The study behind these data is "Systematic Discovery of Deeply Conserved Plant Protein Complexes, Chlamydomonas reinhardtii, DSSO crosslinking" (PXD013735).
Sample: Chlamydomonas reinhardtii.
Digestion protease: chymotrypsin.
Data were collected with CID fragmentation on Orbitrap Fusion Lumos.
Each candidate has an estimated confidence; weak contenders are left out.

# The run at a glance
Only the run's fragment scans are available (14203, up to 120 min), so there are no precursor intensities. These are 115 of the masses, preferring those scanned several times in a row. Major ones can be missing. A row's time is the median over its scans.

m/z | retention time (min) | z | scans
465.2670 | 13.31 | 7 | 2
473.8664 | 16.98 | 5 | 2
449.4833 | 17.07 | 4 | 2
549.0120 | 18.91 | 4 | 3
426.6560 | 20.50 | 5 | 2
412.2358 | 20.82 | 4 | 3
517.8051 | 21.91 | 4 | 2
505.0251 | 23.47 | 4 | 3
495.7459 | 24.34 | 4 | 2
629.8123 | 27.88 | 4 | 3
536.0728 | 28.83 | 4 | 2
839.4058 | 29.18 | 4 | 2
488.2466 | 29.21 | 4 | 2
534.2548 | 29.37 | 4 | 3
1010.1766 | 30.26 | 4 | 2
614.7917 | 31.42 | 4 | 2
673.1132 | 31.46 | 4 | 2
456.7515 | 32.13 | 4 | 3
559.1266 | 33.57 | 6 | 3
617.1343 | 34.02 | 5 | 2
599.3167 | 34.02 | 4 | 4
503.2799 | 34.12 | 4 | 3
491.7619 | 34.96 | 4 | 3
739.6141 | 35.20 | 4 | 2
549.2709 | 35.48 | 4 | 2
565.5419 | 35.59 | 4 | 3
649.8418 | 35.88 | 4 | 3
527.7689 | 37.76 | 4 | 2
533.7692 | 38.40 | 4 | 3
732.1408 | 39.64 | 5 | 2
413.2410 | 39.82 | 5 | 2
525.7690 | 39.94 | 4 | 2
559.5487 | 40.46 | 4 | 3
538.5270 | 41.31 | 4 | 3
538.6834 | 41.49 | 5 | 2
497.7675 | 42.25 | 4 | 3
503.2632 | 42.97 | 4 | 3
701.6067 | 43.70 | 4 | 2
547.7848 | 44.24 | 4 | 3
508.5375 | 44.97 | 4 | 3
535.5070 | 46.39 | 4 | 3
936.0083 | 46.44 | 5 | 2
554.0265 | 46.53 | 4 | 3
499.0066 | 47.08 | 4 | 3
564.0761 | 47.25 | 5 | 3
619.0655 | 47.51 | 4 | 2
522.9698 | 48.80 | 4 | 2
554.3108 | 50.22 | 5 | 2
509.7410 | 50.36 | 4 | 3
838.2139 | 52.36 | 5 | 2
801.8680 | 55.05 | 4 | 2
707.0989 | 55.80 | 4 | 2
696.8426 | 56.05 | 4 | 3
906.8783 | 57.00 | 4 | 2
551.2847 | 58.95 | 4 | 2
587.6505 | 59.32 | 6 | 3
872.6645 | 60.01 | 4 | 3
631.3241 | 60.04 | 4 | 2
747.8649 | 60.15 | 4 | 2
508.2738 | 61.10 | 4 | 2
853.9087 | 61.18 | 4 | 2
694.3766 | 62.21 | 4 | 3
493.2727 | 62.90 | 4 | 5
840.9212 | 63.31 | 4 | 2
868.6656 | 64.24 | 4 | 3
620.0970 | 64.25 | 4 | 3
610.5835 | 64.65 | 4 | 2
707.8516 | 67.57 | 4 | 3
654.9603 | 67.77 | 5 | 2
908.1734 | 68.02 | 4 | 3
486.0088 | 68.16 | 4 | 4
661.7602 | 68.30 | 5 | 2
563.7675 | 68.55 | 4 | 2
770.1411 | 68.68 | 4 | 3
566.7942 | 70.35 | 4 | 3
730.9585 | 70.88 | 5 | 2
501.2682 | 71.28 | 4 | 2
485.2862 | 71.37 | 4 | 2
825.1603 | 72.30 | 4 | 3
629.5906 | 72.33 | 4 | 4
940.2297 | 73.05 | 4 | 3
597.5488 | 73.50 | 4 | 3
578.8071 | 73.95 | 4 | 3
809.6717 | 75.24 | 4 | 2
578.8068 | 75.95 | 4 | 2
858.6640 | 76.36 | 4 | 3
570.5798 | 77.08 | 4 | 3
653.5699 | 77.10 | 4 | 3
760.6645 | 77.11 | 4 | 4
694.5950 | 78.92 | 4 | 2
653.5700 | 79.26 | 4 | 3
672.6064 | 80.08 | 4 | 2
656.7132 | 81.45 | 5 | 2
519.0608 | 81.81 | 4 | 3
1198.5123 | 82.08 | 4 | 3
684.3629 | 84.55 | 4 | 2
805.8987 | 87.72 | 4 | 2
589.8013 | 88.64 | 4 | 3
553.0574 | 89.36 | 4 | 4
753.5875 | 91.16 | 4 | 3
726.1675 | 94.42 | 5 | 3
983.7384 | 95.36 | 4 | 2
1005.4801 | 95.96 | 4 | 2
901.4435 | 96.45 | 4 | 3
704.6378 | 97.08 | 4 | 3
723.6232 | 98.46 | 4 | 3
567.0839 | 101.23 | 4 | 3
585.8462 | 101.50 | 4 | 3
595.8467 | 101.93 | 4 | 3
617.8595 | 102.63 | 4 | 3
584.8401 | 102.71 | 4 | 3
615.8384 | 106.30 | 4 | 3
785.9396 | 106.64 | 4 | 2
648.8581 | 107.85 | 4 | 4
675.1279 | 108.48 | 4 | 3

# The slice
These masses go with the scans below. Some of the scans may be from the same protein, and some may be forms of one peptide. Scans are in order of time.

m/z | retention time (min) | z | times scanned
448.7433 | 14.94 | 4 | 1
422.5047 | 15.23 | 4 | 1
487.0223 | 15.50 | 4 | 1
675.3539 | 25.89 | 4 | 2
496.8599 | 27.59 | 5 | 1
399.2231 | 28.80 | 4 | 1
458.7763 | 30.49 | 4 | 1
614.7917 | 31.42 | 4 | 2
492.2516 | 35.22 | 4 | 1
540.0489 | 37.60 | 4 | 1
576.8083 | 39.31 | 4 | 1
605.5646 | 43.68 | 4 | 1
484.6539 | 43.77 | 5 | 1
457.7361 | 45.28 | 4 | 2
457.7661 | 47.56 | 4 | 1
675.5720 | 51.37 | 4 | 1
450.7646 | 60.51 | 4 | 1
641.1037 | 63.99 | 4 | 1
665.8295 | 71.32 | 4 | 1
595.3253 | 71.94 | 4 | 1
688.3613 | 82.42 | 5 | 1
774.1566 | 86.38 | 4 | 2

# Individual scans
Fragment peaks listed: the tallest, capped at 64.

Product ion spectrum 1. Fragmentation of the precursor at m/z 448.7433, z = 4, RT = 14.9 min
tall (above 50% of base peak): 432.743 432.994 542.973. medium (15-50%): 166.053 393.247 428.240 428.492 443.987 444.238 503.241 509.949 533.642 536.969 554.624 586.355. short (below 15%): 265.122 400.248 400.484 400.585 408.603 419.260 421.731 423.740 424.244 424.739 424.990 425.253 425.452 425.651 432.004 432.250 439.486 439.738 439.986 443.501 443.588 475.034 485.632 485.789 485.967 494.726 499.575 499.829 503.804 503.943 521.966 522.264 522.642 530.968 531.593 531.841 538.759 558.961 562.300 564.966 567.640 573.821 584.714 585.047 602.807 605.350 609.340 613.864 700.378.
Ranking: not identified

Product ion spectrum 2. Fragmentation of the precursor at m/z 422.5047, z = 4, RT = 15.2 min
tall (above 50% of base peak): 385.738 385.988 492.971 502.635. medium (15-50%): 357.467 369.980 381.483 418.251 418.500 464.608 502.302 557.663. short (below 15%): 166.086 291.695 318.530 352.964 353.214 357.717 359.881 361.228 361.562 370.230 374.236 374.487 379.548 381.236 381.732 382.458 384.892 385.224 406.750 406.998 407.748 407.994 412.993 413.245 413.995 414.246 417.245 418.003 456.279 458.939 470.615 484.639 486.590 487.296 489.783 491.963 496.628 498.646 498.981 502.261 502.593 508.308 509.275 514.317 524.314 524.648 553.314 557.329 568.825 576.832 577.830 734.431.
Ranking:
#1 GRVIRSQRKGRGGIF: high, 85%
Source protein: Uncharacterized protein (CHLRE_12g535851v5, A0A2K3D552)
Peak assignments: {"166.086": "y1+", "291.695": "b5++", "318.530": "b8+++", "361.228": "b9+++", "361.562": "b9+++ M+1", "418.003": "p-H2O++++", "418.251": "p-NH3++++", "418.500": "p-NH3++++ M+1", "458.939": "y12+++", "491.963": "y13+++", "553.314": "y10++", "734.431": "y7+"}

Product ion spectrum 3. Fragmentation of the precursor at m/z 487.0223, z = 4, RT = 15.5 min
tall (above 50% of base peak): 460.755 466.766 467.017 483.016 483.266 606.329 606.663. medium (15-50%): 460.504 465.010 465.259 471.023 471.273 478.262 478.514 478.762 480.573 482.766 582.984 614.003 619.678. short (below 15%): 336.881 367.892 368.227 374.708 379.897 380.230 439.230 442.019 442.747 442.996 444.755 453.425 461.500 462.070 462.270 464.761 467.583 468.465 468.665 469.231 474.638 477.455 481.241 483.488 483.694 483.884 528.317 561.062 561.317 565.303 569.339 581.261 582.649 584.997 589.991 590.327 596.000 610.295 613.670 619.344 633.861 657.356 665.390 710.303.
Ranking:
#1 KAKGM[+15.9949]FEERVPKAKPAAA: low, 45%
Source protein: Large ribosomal subunit protein uL15/eL18 domain-containing protein (CHLRE_14g612450v5, A0A2K3CXF2), if the peptide is right
Peak assignments: {"336.881": "y10+++", "368.227": "b4-NH3+", "379.897": "y11+++", "380.230": "y11+++ M+1", "471.023": "p-CH4SO++++", "471.273": "p-CH4SO++++ M+1", "482.766": "p-NH3++++", "528.317": "y6+", "569.339": "y11++", "582.649": "y16+++", "582.984": "y16+++ M+1", "606.329": "y17+++", "606.663": "y17+++ M+1", "619.344": "b17+++", "619.678": "b17+++ M+1", "633.861": "y12++"}

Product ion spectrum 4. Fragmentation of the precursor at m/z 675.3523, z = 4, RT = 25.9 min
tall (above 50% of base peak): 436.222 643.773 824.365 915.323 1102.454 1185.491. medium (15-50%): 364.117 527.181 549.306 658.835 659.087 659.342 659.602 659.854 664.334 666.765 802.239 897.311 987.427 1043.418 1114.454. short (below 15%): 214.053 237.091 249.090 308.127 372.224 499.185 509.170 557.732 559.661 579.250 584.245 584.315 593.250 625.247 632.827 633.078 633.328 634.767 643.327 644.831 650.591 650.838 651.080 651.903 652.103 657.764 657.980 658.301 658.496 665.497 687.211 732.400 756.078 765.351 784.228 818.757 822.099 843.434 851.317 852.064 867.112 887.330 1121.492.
Ranking:
#1 VADM[+15.9949]AAKGM[+15.9949]DYEKEKLKKRIDNL: high, 85%
Source protein: Large ribosomal subunit protein uL15/eL18 domain-containing protein (CHLRE_14g612450v5, A0A2K3CXF2)
Peak assignments: {"559.661": "y13+++", "584.245": "b11-H2O++", "593.250": "b11++", "632.827": "y21++++", "633.078": "y21++++ M+1", "633.328": "y21++++ M+2", "650.591": "y22++++", "650.838": "y22++++ M+1", "657.764": "b12++", "732.400": "y18+++", "756.078": "y19+++", "843.434": "y21+++", "867.112": "y22+++", "1121.492": "b11-CH4SO+", "1185.491": "b11+"}

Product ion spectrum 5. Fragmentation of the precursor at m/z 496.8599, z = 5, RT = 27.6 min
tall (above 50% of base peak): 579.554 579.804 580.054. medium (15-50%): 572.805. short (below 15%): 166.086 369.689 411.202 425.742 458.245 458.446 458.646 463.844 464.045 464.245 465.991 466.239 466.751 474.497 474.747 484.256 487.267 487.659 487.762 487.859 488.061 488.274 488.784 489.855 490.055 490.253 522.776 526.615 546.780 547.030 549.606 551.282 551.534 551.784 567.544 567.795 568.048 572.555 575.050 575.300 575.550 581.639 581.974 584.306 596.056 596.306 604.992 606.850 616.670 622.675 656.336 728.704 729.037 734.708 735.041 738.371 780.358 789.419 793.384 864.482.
Ranking:
#1 VNHKC[+57.0215]VPVGDKSSTHQKALDLF: low, 60%
Source protein: Glucosamine/galactosamine-6-phosphate isomerase domain-containing protein (CHLRE_08g370650v5, A0A2K3DH97), if the peptide is right
Peak assignments: {"166.086": "y1+", "369.689": "b6++", "549.606": "b15+++", "581.639": "y16+++", "581.974": "y16+++ M+1", "734.708": "b20+++", "735.041": "b20+++ M+1", "738.371": "b6+"}

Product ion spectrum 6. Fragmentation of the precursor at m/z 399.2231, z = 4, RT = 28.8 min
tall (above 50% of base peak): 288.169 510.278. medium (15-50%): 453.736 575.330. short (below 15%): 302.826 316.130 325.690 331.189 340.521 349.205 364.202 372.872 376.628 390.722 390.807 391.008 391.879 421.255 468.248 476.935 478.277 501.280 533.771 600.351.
Ranking:
#1 GRRGHAVGDIPGVRF: high, 90%
Source protein: Uncharacterized protein (CHLRE_12g504200v5, A8IJQ4)
Peak assignments: {"288.169": "y5++", "302.826": "b9+++", "340.521": "b10+++", "372.872": "b11+++", "391.879": "b12+++", "421.255": "y3+", "453.736": "b9++", "476.935": "b14+++", "478.277": "y4+", "510.278": "b10++", "575.330": "y5+"}

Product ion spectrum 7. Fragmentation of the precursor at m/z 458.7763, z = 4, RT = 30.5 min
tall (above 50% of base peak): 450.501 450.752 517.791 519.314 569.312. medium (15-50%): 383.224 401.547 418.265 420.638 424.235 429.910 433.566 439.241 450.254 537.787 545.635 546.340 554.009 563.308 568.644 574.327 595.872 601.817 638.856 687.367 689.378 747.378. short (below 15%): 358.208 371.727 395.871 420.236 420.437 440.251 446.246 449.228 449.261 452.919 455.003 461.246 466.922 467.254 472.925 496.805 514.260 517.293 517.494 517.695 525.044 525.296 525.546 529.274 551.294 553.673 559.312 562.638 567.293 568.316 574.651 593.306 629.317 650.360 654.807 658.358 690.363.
Ranking: not identified

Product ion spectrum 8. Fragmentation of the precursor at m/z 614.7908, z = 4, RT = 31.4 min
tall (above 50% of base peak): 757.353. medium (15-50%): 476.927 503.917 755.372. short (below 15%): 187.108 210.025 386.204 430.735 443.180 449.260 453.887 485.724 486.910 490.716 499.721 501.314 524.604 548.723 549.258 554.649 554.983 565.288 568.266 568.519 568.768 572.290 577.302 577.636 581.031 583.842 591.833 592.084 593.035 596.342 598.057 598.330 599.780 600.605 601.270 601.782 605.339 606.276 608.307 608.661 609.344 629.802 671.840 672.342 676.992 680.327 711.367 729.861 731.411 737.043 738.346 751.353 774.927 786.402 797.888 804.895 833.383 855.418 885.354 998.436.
Ranking:
#1 SVGGEHSC[+57.0215]AIVTDSAGKAHVKC[+57.0215]W: high, 90%
Source protein: Regulator of chromosome condensation (CHLRE_08g370900v5, A0A2K3DH76)
Peak assignments: {"187.108": "b2+", "443.180": "b9++", "453.887": "y12+++", "486.910": "y13+++", "490.716": "b10-H2O++", "499.721": "b10++", "524.604": "y14+++", "549.258": "b11++", "568.266": "y21++++", "568.519": "y21++++ M+1", "568.768": "y21++++ M+2", "572.290": "y10++", "593.035": "y22++++", "599.780": "b12++", "629.802": "y11++", "680.327": "y12++", "729.861": "y13++", "738.346": "y20+++", "751.353": "b22+++", "757.353": "y21+++", "786.402": "y14++", "885.354": "b9+", "998.436": "b10+"}

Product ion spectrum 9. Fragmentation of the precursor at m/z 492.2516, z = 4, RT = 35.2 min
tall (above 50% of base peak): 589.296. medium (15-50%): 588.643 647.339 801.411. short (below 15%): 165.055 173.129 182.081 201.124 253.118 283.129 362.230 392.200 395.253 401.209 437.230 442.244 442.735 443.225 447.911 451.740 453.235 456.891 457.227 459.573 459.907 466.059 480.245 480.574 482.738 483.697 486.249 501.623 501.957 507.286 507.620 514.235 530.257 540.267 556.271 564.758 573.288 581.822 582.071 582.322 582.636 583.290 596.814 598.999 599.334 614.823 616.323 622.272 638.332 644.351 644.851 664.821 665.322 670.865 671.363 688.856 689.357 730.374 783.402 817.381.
Ranking:
#1 SLVRPGIDTEDSM[+15.9949]RARF: high, 90%
Source protein: coproporphyrinogen oxidase (Cpx1, Q9S7V1)
Peak assignments: {"173.129": "a2+", "201.124": "b2+", "362.230": "b7++", "392.200": "y6++", "514.235": "y8++", "556.271": "y14+++", "564.758": "y9++", "589.296": "y15+++", "622.272": "y10++"}

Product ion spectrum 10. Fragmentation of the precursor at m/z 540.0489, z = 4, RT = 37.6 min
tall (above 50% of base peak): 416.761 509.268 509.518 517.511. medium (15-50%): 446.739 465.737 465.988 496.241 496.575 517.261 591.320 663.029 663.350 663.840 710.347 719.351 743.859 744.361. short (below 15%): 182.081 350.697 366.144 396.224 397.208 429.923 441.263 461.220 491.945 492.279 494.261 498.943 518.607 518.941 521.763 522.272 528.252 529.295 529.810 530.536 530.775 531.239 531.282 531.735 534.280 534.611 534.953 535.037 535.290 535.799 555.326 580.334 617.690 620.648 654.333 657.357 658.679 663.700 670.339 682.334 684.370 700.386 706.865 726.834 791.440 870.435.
Ranking:
#1 AVVREEADKTPELRQRLF: high, 90%
Source protein: tRNA (uracil(54)-C(5))-methyltransferase (CHLRE_01g021150v5, A0A2K3E624)
Peak assignments: {"416.761": "y6++", "429.923": "y10+++", "491.945": "y12+++", "492.279": "y12+++ M+1", "529.810": "y8++", "535.799": "p-NH3++++", "555.326": "b5+", "580.334": "y9++", "654.333": "b12-H2O++", "663.029": "y16+++", "684.370": "b6+", "870.435": "b8+"}

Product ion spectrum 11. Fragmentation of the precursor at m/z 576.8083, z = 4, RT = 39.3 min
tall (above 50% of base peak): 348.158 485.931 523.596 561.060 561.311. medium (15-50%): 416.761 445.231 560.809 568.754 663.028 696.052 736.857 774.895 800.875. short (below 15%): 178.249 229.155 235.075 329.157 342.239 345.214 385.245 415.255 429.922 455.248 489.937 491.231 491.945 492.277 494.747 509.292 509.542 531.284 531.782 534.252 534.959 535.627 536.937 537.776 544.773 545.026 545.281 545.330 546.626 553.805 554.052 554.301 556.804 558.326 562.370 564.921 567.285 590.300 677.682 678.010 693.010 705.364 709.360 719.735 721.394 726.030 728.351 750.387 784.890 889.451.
Relative to scan 10, the neutral mass is about 147.04 Da heavier. Recurring here: that scan's y6++, y10+++, y12+++ and y16+++.
Ranking:
#1 M[+15.9949]AVVREEADKTPELRQRLF: high, 90%
Source protein: tRNA (uracil(54)-C(5))-methyltransferase (CHLRE_01g021150v5, A0A2K3E624)
Peak assignments: {"416.761": "y6++", "429.922": "y10+++", "491.945": "y12+++", "492.277": "y12+++ M+1", "534.959": "y13+++", "560.809": "p-CH4SO++++", "561.060": "p-CH4SO++++ M+1", "561.311": "p-CH4SO++++ M+2", "663.028": "y16+++", "696.052": "y17+++", "719.735": "y18+++", "736.857": "b13++", "784.890": "b14-NH3++"}

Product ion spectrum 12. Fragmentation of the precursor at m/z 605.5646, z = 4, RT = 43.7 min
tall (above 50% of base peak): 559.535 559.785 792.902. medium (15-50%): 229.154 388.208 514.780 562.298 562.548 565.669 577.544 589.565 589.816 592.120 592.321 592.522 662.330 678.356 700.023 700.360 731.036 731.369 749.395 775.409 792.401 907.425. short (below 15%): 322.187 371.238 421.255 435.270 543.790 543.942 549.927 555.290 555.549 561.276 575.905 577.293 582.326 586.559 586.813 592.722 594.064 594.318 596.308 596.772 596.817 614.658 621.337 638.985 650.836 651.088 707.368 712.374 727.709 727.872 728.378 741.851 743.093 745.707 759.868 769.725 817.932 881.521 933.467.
Ranking:
#1 IAHLADSGSLDM[+15.9949]IKEAQTRHPL: moderate, 70%
Source protein: allantoinase (CHLRE_13g592050v5, A8IWA3), if the peptide is right
Peak assignments: {"229.154": "y2+", "322.187": "b3+", "435.270": "b4+", "559.535": "y20++++", "559.785": "y20++++ M+1", "577.293": "y21++++", "577.544": "y21++++ M+1", "589.565": "p-CH4SO++++", "589.816": "p-CH4SO++++ M+1", "621.337": "b6+", "662.330": "y18+++", "700.023": "y19+++", "700.360": "y19+++ M+1", "727.872": "y12++", "728.378": "y12++ M+1", "731.036": "b20+++", "731.369": "b20+++ M+1", "745.707": "y20+++", "775.409": "y13-H2O++"}

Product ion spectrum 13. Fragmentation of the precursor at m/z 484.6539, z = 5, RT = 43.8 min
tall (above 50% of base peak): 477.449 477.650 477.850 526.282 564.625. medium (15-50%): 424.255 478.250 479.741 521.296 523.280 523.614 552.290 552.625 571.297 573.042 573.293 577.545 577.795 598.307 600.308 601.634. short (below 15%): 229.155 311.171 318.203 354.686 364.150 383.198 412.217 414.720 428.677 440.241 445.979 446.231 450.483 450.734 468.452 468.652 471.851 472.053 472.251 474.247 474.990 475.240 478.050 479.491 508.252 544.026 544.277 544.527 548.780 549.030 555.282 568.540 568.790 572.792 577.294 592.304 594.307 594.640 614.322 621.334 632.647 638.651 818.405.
Ranking: no peptide assigned

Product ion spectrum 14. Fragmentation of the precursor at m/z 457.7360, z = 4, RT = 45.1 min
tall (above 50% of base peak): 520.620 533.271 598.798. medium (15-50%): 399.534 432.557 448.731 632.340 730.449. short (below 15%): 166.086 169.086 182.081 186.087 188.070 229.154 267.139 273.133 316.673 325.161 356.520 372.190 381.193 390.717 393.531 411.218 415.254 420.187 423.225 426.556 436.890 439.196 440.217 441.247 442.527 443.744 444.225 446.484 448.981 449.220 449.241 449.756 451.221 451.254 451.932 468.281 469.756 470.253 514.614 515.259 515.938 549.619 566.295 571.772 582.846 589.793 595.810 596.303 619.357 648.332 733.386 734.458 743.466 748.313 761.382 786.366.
Ranking:
#1 RADKPIAEGEEVLHTY: very high, 99%
Source protein: SET domain-containing protein (CHLRE_09g393728v5, A0A2K3DEE8)
Peak assignments: {"182.081": "y1+", "267.139": "y4++", "316.673": "y5++", "325.161": "b3-H2O+", "356.520": "b10+++", "372.190": "y6-H2O++", "381.193": "y6++", "399.534": "b11+++", "420.187": "y3+", "432.557": "b12+++", "441.247": "b8++", "469.756": "b9++", "470.253": "b13+++", "515.259": "y4-H2O+", "515.938": "b14+++", "533.271": "y4+", "549.619": "b15+++", "589.793": "b11-H2O++", "598.798": "b11++", "632.340": "y5+", "648.332": "b12++", "761.382": "y6+"}

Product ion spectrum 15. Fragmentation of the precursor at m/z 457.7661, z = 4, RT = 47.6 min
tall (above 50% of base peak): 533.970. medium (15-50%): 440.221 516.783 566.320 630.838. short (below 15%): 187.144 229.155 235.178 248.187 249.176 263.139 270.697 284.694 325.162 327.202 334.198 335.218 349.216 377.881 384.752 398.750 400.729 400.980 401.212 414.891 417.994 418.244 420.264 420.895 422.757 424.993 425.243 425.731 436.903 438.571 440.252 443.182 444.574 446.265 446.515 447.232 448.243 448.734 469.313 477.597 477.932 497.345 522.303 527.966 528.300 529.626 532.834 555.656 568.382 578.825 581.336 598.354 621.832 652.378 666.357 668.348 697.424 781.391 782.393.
Ranking:
#1 IKGVVAEVIHDPGRGAPL: high, 90%
Source protein: Uncharacterized protein (CHLRE_12g535851v5, A0A2K3D552)
Peak assignments: {"229.155": "y2+", "249.176": "b5++", "284.694": "b6++", "327.202": "GVVA internal", "334.198": "y7++", "349.216": "b7++", "377.881": "y11+++", "398.750": "b8++", "420.895": "y12+++", "444.574": "y13+++", "477.597": "y14+++", "477.932": "y14+++ M+1", "497.345": "b5+", "516.783": "y10++", "529.626": "y16+++", "533.970": "b16+++", "566.320": "y11++", "568.382": "b6+", "581.336": "b11++", "621.832": "y12-H2O++", "630.838": "y12++", "666.357": "y13++", "697.424": "b7+"}

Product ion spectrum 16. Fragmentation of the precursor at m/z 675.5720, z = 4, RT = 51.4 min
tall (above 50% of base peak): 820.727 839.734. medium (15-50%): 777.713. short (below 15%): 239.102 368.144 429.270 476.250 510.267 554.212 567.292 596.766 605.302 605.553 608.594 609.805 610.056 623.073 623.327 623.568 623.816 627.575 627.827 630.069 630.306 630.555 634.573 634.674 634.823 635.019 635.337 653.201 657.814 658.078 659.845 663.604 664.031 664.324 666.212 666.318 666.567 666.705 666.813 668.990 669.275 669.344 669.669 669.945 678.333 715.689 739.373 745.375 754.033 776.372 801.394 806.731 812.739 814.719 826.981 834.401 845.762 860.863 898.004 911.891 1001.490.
Ranking:
#1 DLKGDGSKIQIM[+15.9949]ADARNSDLDAEGY isolated at M+1: moderate, 75%
Source protein: Lysine--tRNA ligase (CHLRE_03g160500v5, A8J7C8), if the peptide is right
Peak assignments: {"239.102": "y2+", "368.144": "y3+", "554.212": "y5+", "596.766": "y11-H2O++", "715.689": "b20+++", "754.033": "b21+++", "777.713": "b22+++", "820.727": "b23+++", "839.734": "b24+++"}

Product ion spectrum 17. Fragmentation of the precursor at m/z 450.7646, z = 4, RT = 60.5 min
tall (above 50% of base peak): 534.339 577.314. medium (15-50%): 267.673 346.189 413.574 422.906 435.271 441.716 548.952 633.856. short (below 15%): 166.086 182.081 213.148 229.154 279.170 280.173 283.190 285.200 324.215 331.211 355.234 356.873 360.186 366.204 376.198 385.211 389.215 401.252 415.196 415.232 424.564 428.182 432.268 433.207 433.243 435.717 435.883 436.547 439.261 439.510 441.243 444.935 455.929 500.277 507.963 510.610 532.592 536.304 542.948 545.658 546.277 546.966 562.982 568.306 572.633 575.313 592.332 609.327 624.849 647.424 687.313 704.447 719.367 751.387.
Ranking:
#1 INTAKKDEVPGIVRLF: low, 60%
#2 AERLLVLEGDGLVRLF: low, 40%
More than one sequence is compatible with the scan.
Source protein: PUM-HD domain-containing protein (CHLRE_12g528950v5, A0A2K3D4N6), if the peptide is right
Peak assignments, assuming the first: {"166.086": "y1+", "267.673": "y4++", "279.170": "y2+", "324.215": "y5++", "366.204": "b10+++", "385.211": "b11+++", "401.252": "y7++", "415.232": "NTAK internal", "422.906": "b12+++", "435.271": "y3+", "455.929": "b13+++", "500.277": "b9++", "507.963": "b14+++", "534.339": "y4+", "545.658": "b15+++", "568.306": "b11-H2O++", "577.314": "b11++", "624.849": "b12-H2O++", "633.856": "b12++", "647.424": "y5+", "704.447": "y6+"}

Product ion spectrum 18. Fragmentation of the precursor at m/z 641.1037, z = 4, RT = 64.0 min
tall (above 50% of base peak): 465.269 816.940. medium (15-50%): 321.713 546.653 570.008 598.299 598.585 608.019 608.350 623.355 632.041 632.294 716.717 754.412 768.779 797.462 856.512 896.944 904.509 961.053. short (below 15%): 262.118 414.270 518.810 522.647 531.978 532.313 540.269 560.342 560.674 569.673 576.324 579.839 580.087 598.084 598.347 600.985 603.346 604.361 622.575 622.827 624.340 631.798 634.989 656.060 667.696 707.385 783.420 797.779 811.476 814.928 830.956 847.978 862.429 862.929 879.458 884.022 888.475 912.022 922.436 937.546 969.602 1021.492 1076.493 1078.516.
Ranking:
#1 ATKLFPKFSQGLAQDPTTRRIW: high, 90%
Source protein: Photosystem I P700 chlorophyll a apoprotein A2 (psaB, P09144)
Peak assignments: {"414.270": "b4+", "465.269": "y7++", "598.084": "y20++++", "667.696": "y17+++", "707.385": "y12++", "716.717": "y18+++", "754.412": "y19+++", "814.928": "y14++", "816.940": "b15++", "879.458": "y15-H2O++"}

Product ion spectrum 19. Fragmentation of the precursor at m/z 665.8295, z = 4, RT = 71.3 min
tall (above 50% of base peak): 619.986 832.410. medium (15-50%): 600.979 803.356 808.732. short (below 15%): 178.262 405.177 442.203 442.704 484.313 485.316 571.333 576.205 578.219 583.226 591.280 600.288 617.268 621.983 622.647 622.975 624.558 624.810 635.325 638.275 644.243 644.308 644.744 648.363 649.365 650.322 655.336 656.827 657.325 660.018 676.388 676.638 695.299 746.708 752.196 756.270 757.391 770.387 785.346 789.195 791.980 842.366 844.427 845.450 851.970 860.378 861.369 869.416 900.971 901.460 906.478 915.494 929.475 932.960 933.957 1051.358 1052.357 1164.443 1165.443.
Ranking:
#1 SKEEKKDLEGTALEELGPDPAADAF: high, 90%
Source protein: SET domain-containing protein (CHLRE_09g393728v5, A0A2K3DEE8)
Peak assignments: {"405.177": "y4-H2O+", "591.280": "y6+", "600.979": "b16+++", "619.986": "b17+++", "650.322": "b12-NH3++", "746.708": "b21+++", "770.387": "b22+++", "785.346": "y8-H2O+", "803.356": "y8+", "808.732": "b23+++", "832.410": "b24+++", "842.366": "y9-H2O+", "844.427": "b15++", "860.378": "y9+", "900.971": "b16++", "929.475": "b17++"}

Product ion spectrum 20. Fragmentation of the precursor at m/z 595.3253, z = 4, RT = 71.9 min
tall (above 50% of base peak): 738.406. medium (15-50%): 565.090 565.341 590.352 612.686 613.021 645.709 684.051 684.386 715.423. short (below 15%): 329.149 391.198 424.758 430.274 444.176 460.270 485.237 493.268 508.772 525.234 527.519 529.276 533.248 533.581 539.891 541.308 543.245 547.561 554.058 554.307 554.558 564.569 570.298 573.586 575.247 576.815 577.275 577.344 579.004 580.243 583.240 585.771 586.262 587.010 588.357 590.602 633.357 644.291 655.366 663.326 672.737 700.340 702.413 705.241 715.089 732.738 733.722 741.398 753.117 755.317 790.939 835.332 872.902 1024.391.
Ranking:
#1 NTIRTGRANPAILDKITVDYF: high, 90%
Source protein: Ribosome-recycling factor, chloroplastic (CHLRE_03g156050v5, A0A2K3DW10)
Peak assignments: {"329.149": "y2+", "444.176": "y3+", "460.270": "b13+++", "525.234": "y4-H2O+", "541.308": "b15+++", "543.245": "y4+", "576.815": "b11++", "579.004": "b16+++", "612.686": "b17+++", "613.021": "b17+++ M+1", "633.357": "b12++", "644.291": "y5+", "645.709": "b18+++", "684.051": "b19+++", "684.386": "b19+++ M+1", "738.406": "b20+++"}

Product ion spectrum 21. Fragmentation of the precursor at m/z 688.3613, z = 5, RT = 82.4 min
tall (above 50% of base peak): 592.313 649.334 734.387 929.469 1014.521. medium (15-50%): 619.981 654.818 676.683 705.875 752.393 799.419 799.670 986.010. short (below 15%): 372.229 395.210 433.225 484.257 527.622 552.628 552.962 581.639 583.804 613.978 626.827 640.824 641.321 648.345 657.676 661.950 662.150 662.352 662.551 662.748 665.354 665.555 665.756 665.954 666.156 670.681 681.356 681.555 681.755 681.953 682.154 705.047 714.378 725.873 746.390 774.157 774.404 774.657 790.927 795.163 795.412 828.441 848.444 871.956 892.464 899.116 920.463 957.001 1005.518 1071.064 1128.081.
Ranking:
#1 DKTSLRDIERAIQESDIGINPNNDGERIRL: high, 90%
Source protein: Ribosome-recycling factor, chloroplastic (CHLRE_03g156050v5, A0A2K3DW10)
Peak assignments: {"372.229": "y6++", "395.210": "y10+++", "433.225": "y11+++", "527.622": "y14+++", "552.628": "b14+++", "552.962": "b14+++ M+1", "581.639": "b15+++", "583.804": "y10-NH3++", "592.313": "y10++", "619.981": "b16+++", "640.824": "y11-NH3++", "641.321": "y11-NH3++ M+1", "649.334": "y11++", "657.676": "b17+++", "665.354": "y29^5", "665.555": "y29^5 M+1", "665.756": "y29^5 M+2", "665.954": "y29^5 M+3", "676.683": "b18+++", "705.875": "y12++", "714.378": "b19+++", "725.873": "y13-NH3++", "734.387": "y13++", "752.393": "b20+++", "790.927": "y14++", "828.441": "b14++", "848.444": "y15++", "871.956": "b15++", "899.116": "b24+++", "920.463": "b16-H2O++", "929.469": "b16++", "986.010": "b17++", "1005.518": "b18-H2O++", "1014.521": "b18++", "1071.064": "b19++", "1128.081": "b20++"}

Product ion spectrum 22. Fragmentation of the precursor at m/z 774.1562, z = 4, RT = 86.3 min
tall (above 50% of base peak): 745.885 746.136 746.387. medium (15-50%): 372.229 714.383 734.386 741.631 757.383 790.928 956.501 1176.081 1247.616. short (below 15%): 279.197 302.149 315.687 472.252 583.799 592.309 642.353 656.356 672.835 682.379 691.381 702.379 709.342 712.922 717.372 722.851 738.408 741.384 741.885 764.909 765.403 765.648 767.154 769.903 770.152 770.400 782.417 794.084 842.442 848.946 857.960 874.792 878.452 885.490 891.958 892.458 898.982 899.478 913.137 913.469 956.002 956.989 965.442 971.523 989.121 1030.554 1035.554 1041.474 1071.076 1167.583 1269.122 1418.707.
Relative to scan 21, this peptide measures about 344.17 Da lighter. Recurring here: scan 21's y6++, y10++, y13++ and y14++. Shifted by that mass, divided by the ion's charge: that scan's b14++ to 656.356 (b11++ here), b16++ to 757.383 (b13++ here), b18++ to 842.442 (b15++ here), b19++ to 898.982 (b16++ here), b20++ to 956.002 (b17++ here).
Ranking:
#1 SLRDIERAIQESDIGINPNNDGERIRL: high, 90%
Source protein: Ribosome-recycling factor, chloroplastic (CHLRE_03g156050v5, A0A2K3DW10)
Peak assignments: {"279.197": "y4++", "372.229": "y6++", "472.252": "b4+", "583.799": "y10-NH3++", "592.309": "y10++", "656.356": "b11++", "714.383": "b6+", "734.386": "y13++", "757.383": "b13++", "769.903": "p-NH3++++", "770.152": "p-NH3++++ M+1", "770.400": "p-NH3++++ M+2", "782.417": "y14-NH3++", "790.928": "y14++", "794.084": "y21+++", "842.442": "b15++", "874.792": "y23+++", "891.958": "y16++", "892.458": "y16++ M+1", "898.982": "b16++", "899.478": "b16++ M+1", "913.137": "y24+++", "913.469": "y24+++ M+1", "956.002": "b17++", "956.501": "b17++ M+1", "1167.583": "b21-NH3++", "1176.081": "b21++", "1269.122": "b23++"}

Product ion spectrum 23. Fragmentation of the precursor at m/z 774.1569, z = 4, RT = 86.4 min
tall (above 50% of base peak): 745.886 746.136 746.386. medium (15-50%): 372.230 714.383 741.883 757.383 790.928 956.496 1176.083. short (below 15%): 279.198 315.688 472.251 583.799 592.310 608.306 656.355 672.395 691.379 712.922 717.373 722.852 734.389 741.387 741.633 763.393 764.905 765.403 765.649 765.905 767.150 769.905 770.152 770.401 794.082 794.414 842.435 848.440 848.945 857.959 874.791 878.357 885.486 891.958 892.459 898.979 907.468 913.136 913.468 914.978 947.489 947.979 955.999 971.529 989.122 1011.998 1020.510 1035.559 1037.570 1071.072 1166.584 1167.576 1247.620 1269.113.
The same precursor as scan 22 and at about the same time. The peaks in common include that scan's y6++, y10++, y13++, y14++, y16++, y21+++, y23+++ and y24+++.
Ranking:
#1 SLRDIERAIQESDIGINPNNDGERIRL: very high, 99%
Source protein: Ribosome-recycling factor, chloroplastic (CHLRE_03g156050v5, A0A2K3DW10)
Peak assignments: {"279.198": "y4++", "372.230": "y6++", "472.251": "b4+", "583.799": "y10-NH3++", "592.310": "y10++", "656.355": "b11++", "714.383": "b6+", "734.389": "y13++", "757.383": "b13++", "769.905": "p-NH3++++", "770.152": "p-NH3++++ M+1", "770.401": "p-NH3++++ M+2", "790.928": "y14++", "794.082": "y21+++", "794.414": "y21+++ M+1", "842.435": "b15++", "848.440": "y15++", "848.945": "y15++ M+1", "874.791": "y23+++", "891.958": "y16++", "892.459": "y16++ M+1", "898.979": "b16++", "913.136": "y24+++", "913.468": "y24+++ M+1", "947.489": "b17-NH3++", "955.999": "b17++", "956.496": "b17++ M+1", "1011.998": "y18-NH3++", "1020.510": "y18++", "1037.570": "b9-NH3+", "1166.584": "y10-NH3+", "1167.576": "b21-NH3++", "1176.083": "b21++", "1269.113": "b23++"}

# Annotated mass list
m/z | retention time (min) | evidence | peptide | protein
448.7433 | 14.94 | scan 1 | no label | -
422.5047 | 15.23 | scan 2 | GRVIRSQRKGRGGIF | Uncharacterized protein (A0A2K3D552)
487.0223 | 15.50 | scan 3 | KAKGM[+15.9949]FEERVPKAKPAAA (only a guess) | Large ribosomal subunit protein uL15/eL18 domain-containing protein (A0A2K3CXF2), if the peptide is right
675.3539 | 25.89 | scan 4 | VADM[+15.9949]AAKGM[+15.9949]DYEKEKLKKRIDNL | Large ribosomal subunit protein uL15/eL18 domain-containing protein (A0A2K3CXF2)
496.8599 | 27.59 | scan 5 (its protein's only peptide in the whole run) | VNHKC[+57.0215]VPVGDKSSTHQKALDLF (uncertain) | Glucosamine/galactosamine-6-phosphate isomerase domain-containing protein (A0A2K3DH97), if the peptide is right (rests on one peptide)
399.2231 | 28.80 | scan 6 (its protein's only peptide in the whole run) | GRRGHAVGDIPGVRF | Uncharacterized protein (A8IJQ4) (rests on one peptide)
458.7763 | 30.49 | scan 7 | no label | -
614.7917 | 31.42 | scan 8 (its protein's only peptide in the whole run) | SVGGEHSC[+57.0215]AIVTDSAGKAHVKC[+57.0215]W | Regulator of chromosome condensation (A0A2K3DH76) (rests on one peptide)
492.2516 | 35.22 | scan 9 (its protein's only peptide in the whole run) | SLVRPGIDTEDSM[+15.9949]RARF | Cpx1 (rests on one peptide)
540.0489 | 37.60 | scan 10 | AVVREEADKTPELRQRLF | tRNA (uracil(54)-C(5))-methyltransferase (A0A2K3E624)
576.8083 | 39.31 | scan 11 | M[+15.9949]AVVREEADKTPELRQRLF | tRNA (uracil(54)-C(5))-methyltransferase (A0A2K3E624)
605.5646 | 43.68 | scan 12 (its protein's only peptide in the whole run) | IAHLADSGSLDM[+15.9949]IKEAQTRHPL (uncertain) | allantoinase (A8IWA3), if the peptide is right (rests on one peptide)
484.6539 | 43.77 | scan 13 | no label | -
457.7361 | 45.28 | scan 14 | RADKPIAEGEEVLHTY | SET domain-containing protein (A0A2K3DEE8)
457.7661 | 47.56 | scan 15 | IKGVVAEVIHDPGRGAPL | Uncharacterized protein (A0A2K3D552)
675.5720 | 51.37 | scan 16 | DLKGDGSKIQIM[+15.9949]ADARNSDLDAEGY isolated at M+1 (uncertain) | Lysine--tRNA ligase (A8J7C8), if the peptide is right
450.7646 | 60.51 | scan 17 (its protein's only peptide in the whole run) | INTAKKDEVPGIVRLF (uncertain) | PUM-HD domain-containing protein (A0A2K3D4N6), if the peptide is right (rests on one peptide)
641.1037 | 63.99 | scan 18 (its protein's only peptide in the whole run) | ATKLFPKFSQGLAQDPTTRRIW | psaB (rests on one peptide)
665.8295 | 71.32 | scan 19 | SKEEKKDLEGTALEELGPDPAADAF | SET domain-containing protein (A0A2K3DEE8)
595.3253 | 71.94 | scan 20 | NTIRTGRANPAILDKITVDYF | Ribosome-recycling factor, chloroplastic (A0A2K3DW10)
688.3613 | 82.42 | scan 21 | DKTSLRDIERAIQESDIGINPNNDGERIRL | Ribosome-recycling factor, chloroplastic (A0A2K3DW10)
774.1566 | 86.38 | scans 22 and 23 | SLRDIERAIQESDIGINPNNDGERIRL | Ribosome-recycling factor, chloroplastic (A0A2K3DW10)

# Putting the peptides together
- Scans 2 and 15: 2 peptides of Uncharacterized protein (CHLRE_12g535851v5, A0A2K3D552). These scans cover residues 30-44 and 69-86 of its 287 residues.
- Scans 10 and 11: 2 peptides of tRNA (uracil(54)-C(5))-methyltransferase (CHLRE_01g021150v5, A0A2K3E624). These scans cover residues 194-212 of its 520 residues.
- Scans 14 and 19: 2 peptides of SET domain-containing protein (CHLRE_09g393728v5, A0A2K3DEE8). These scans cover residues 124-148 and 274-289 of its 710 residues.
- Scans 20, 21, 22 and 23: 3 peptides of Ribosome-recycling factor, chloroplastic (CHLRE_03g156050v5, A0A2K3DW10). These scans cover residues 113-133 and 159-188 of its 269 residues.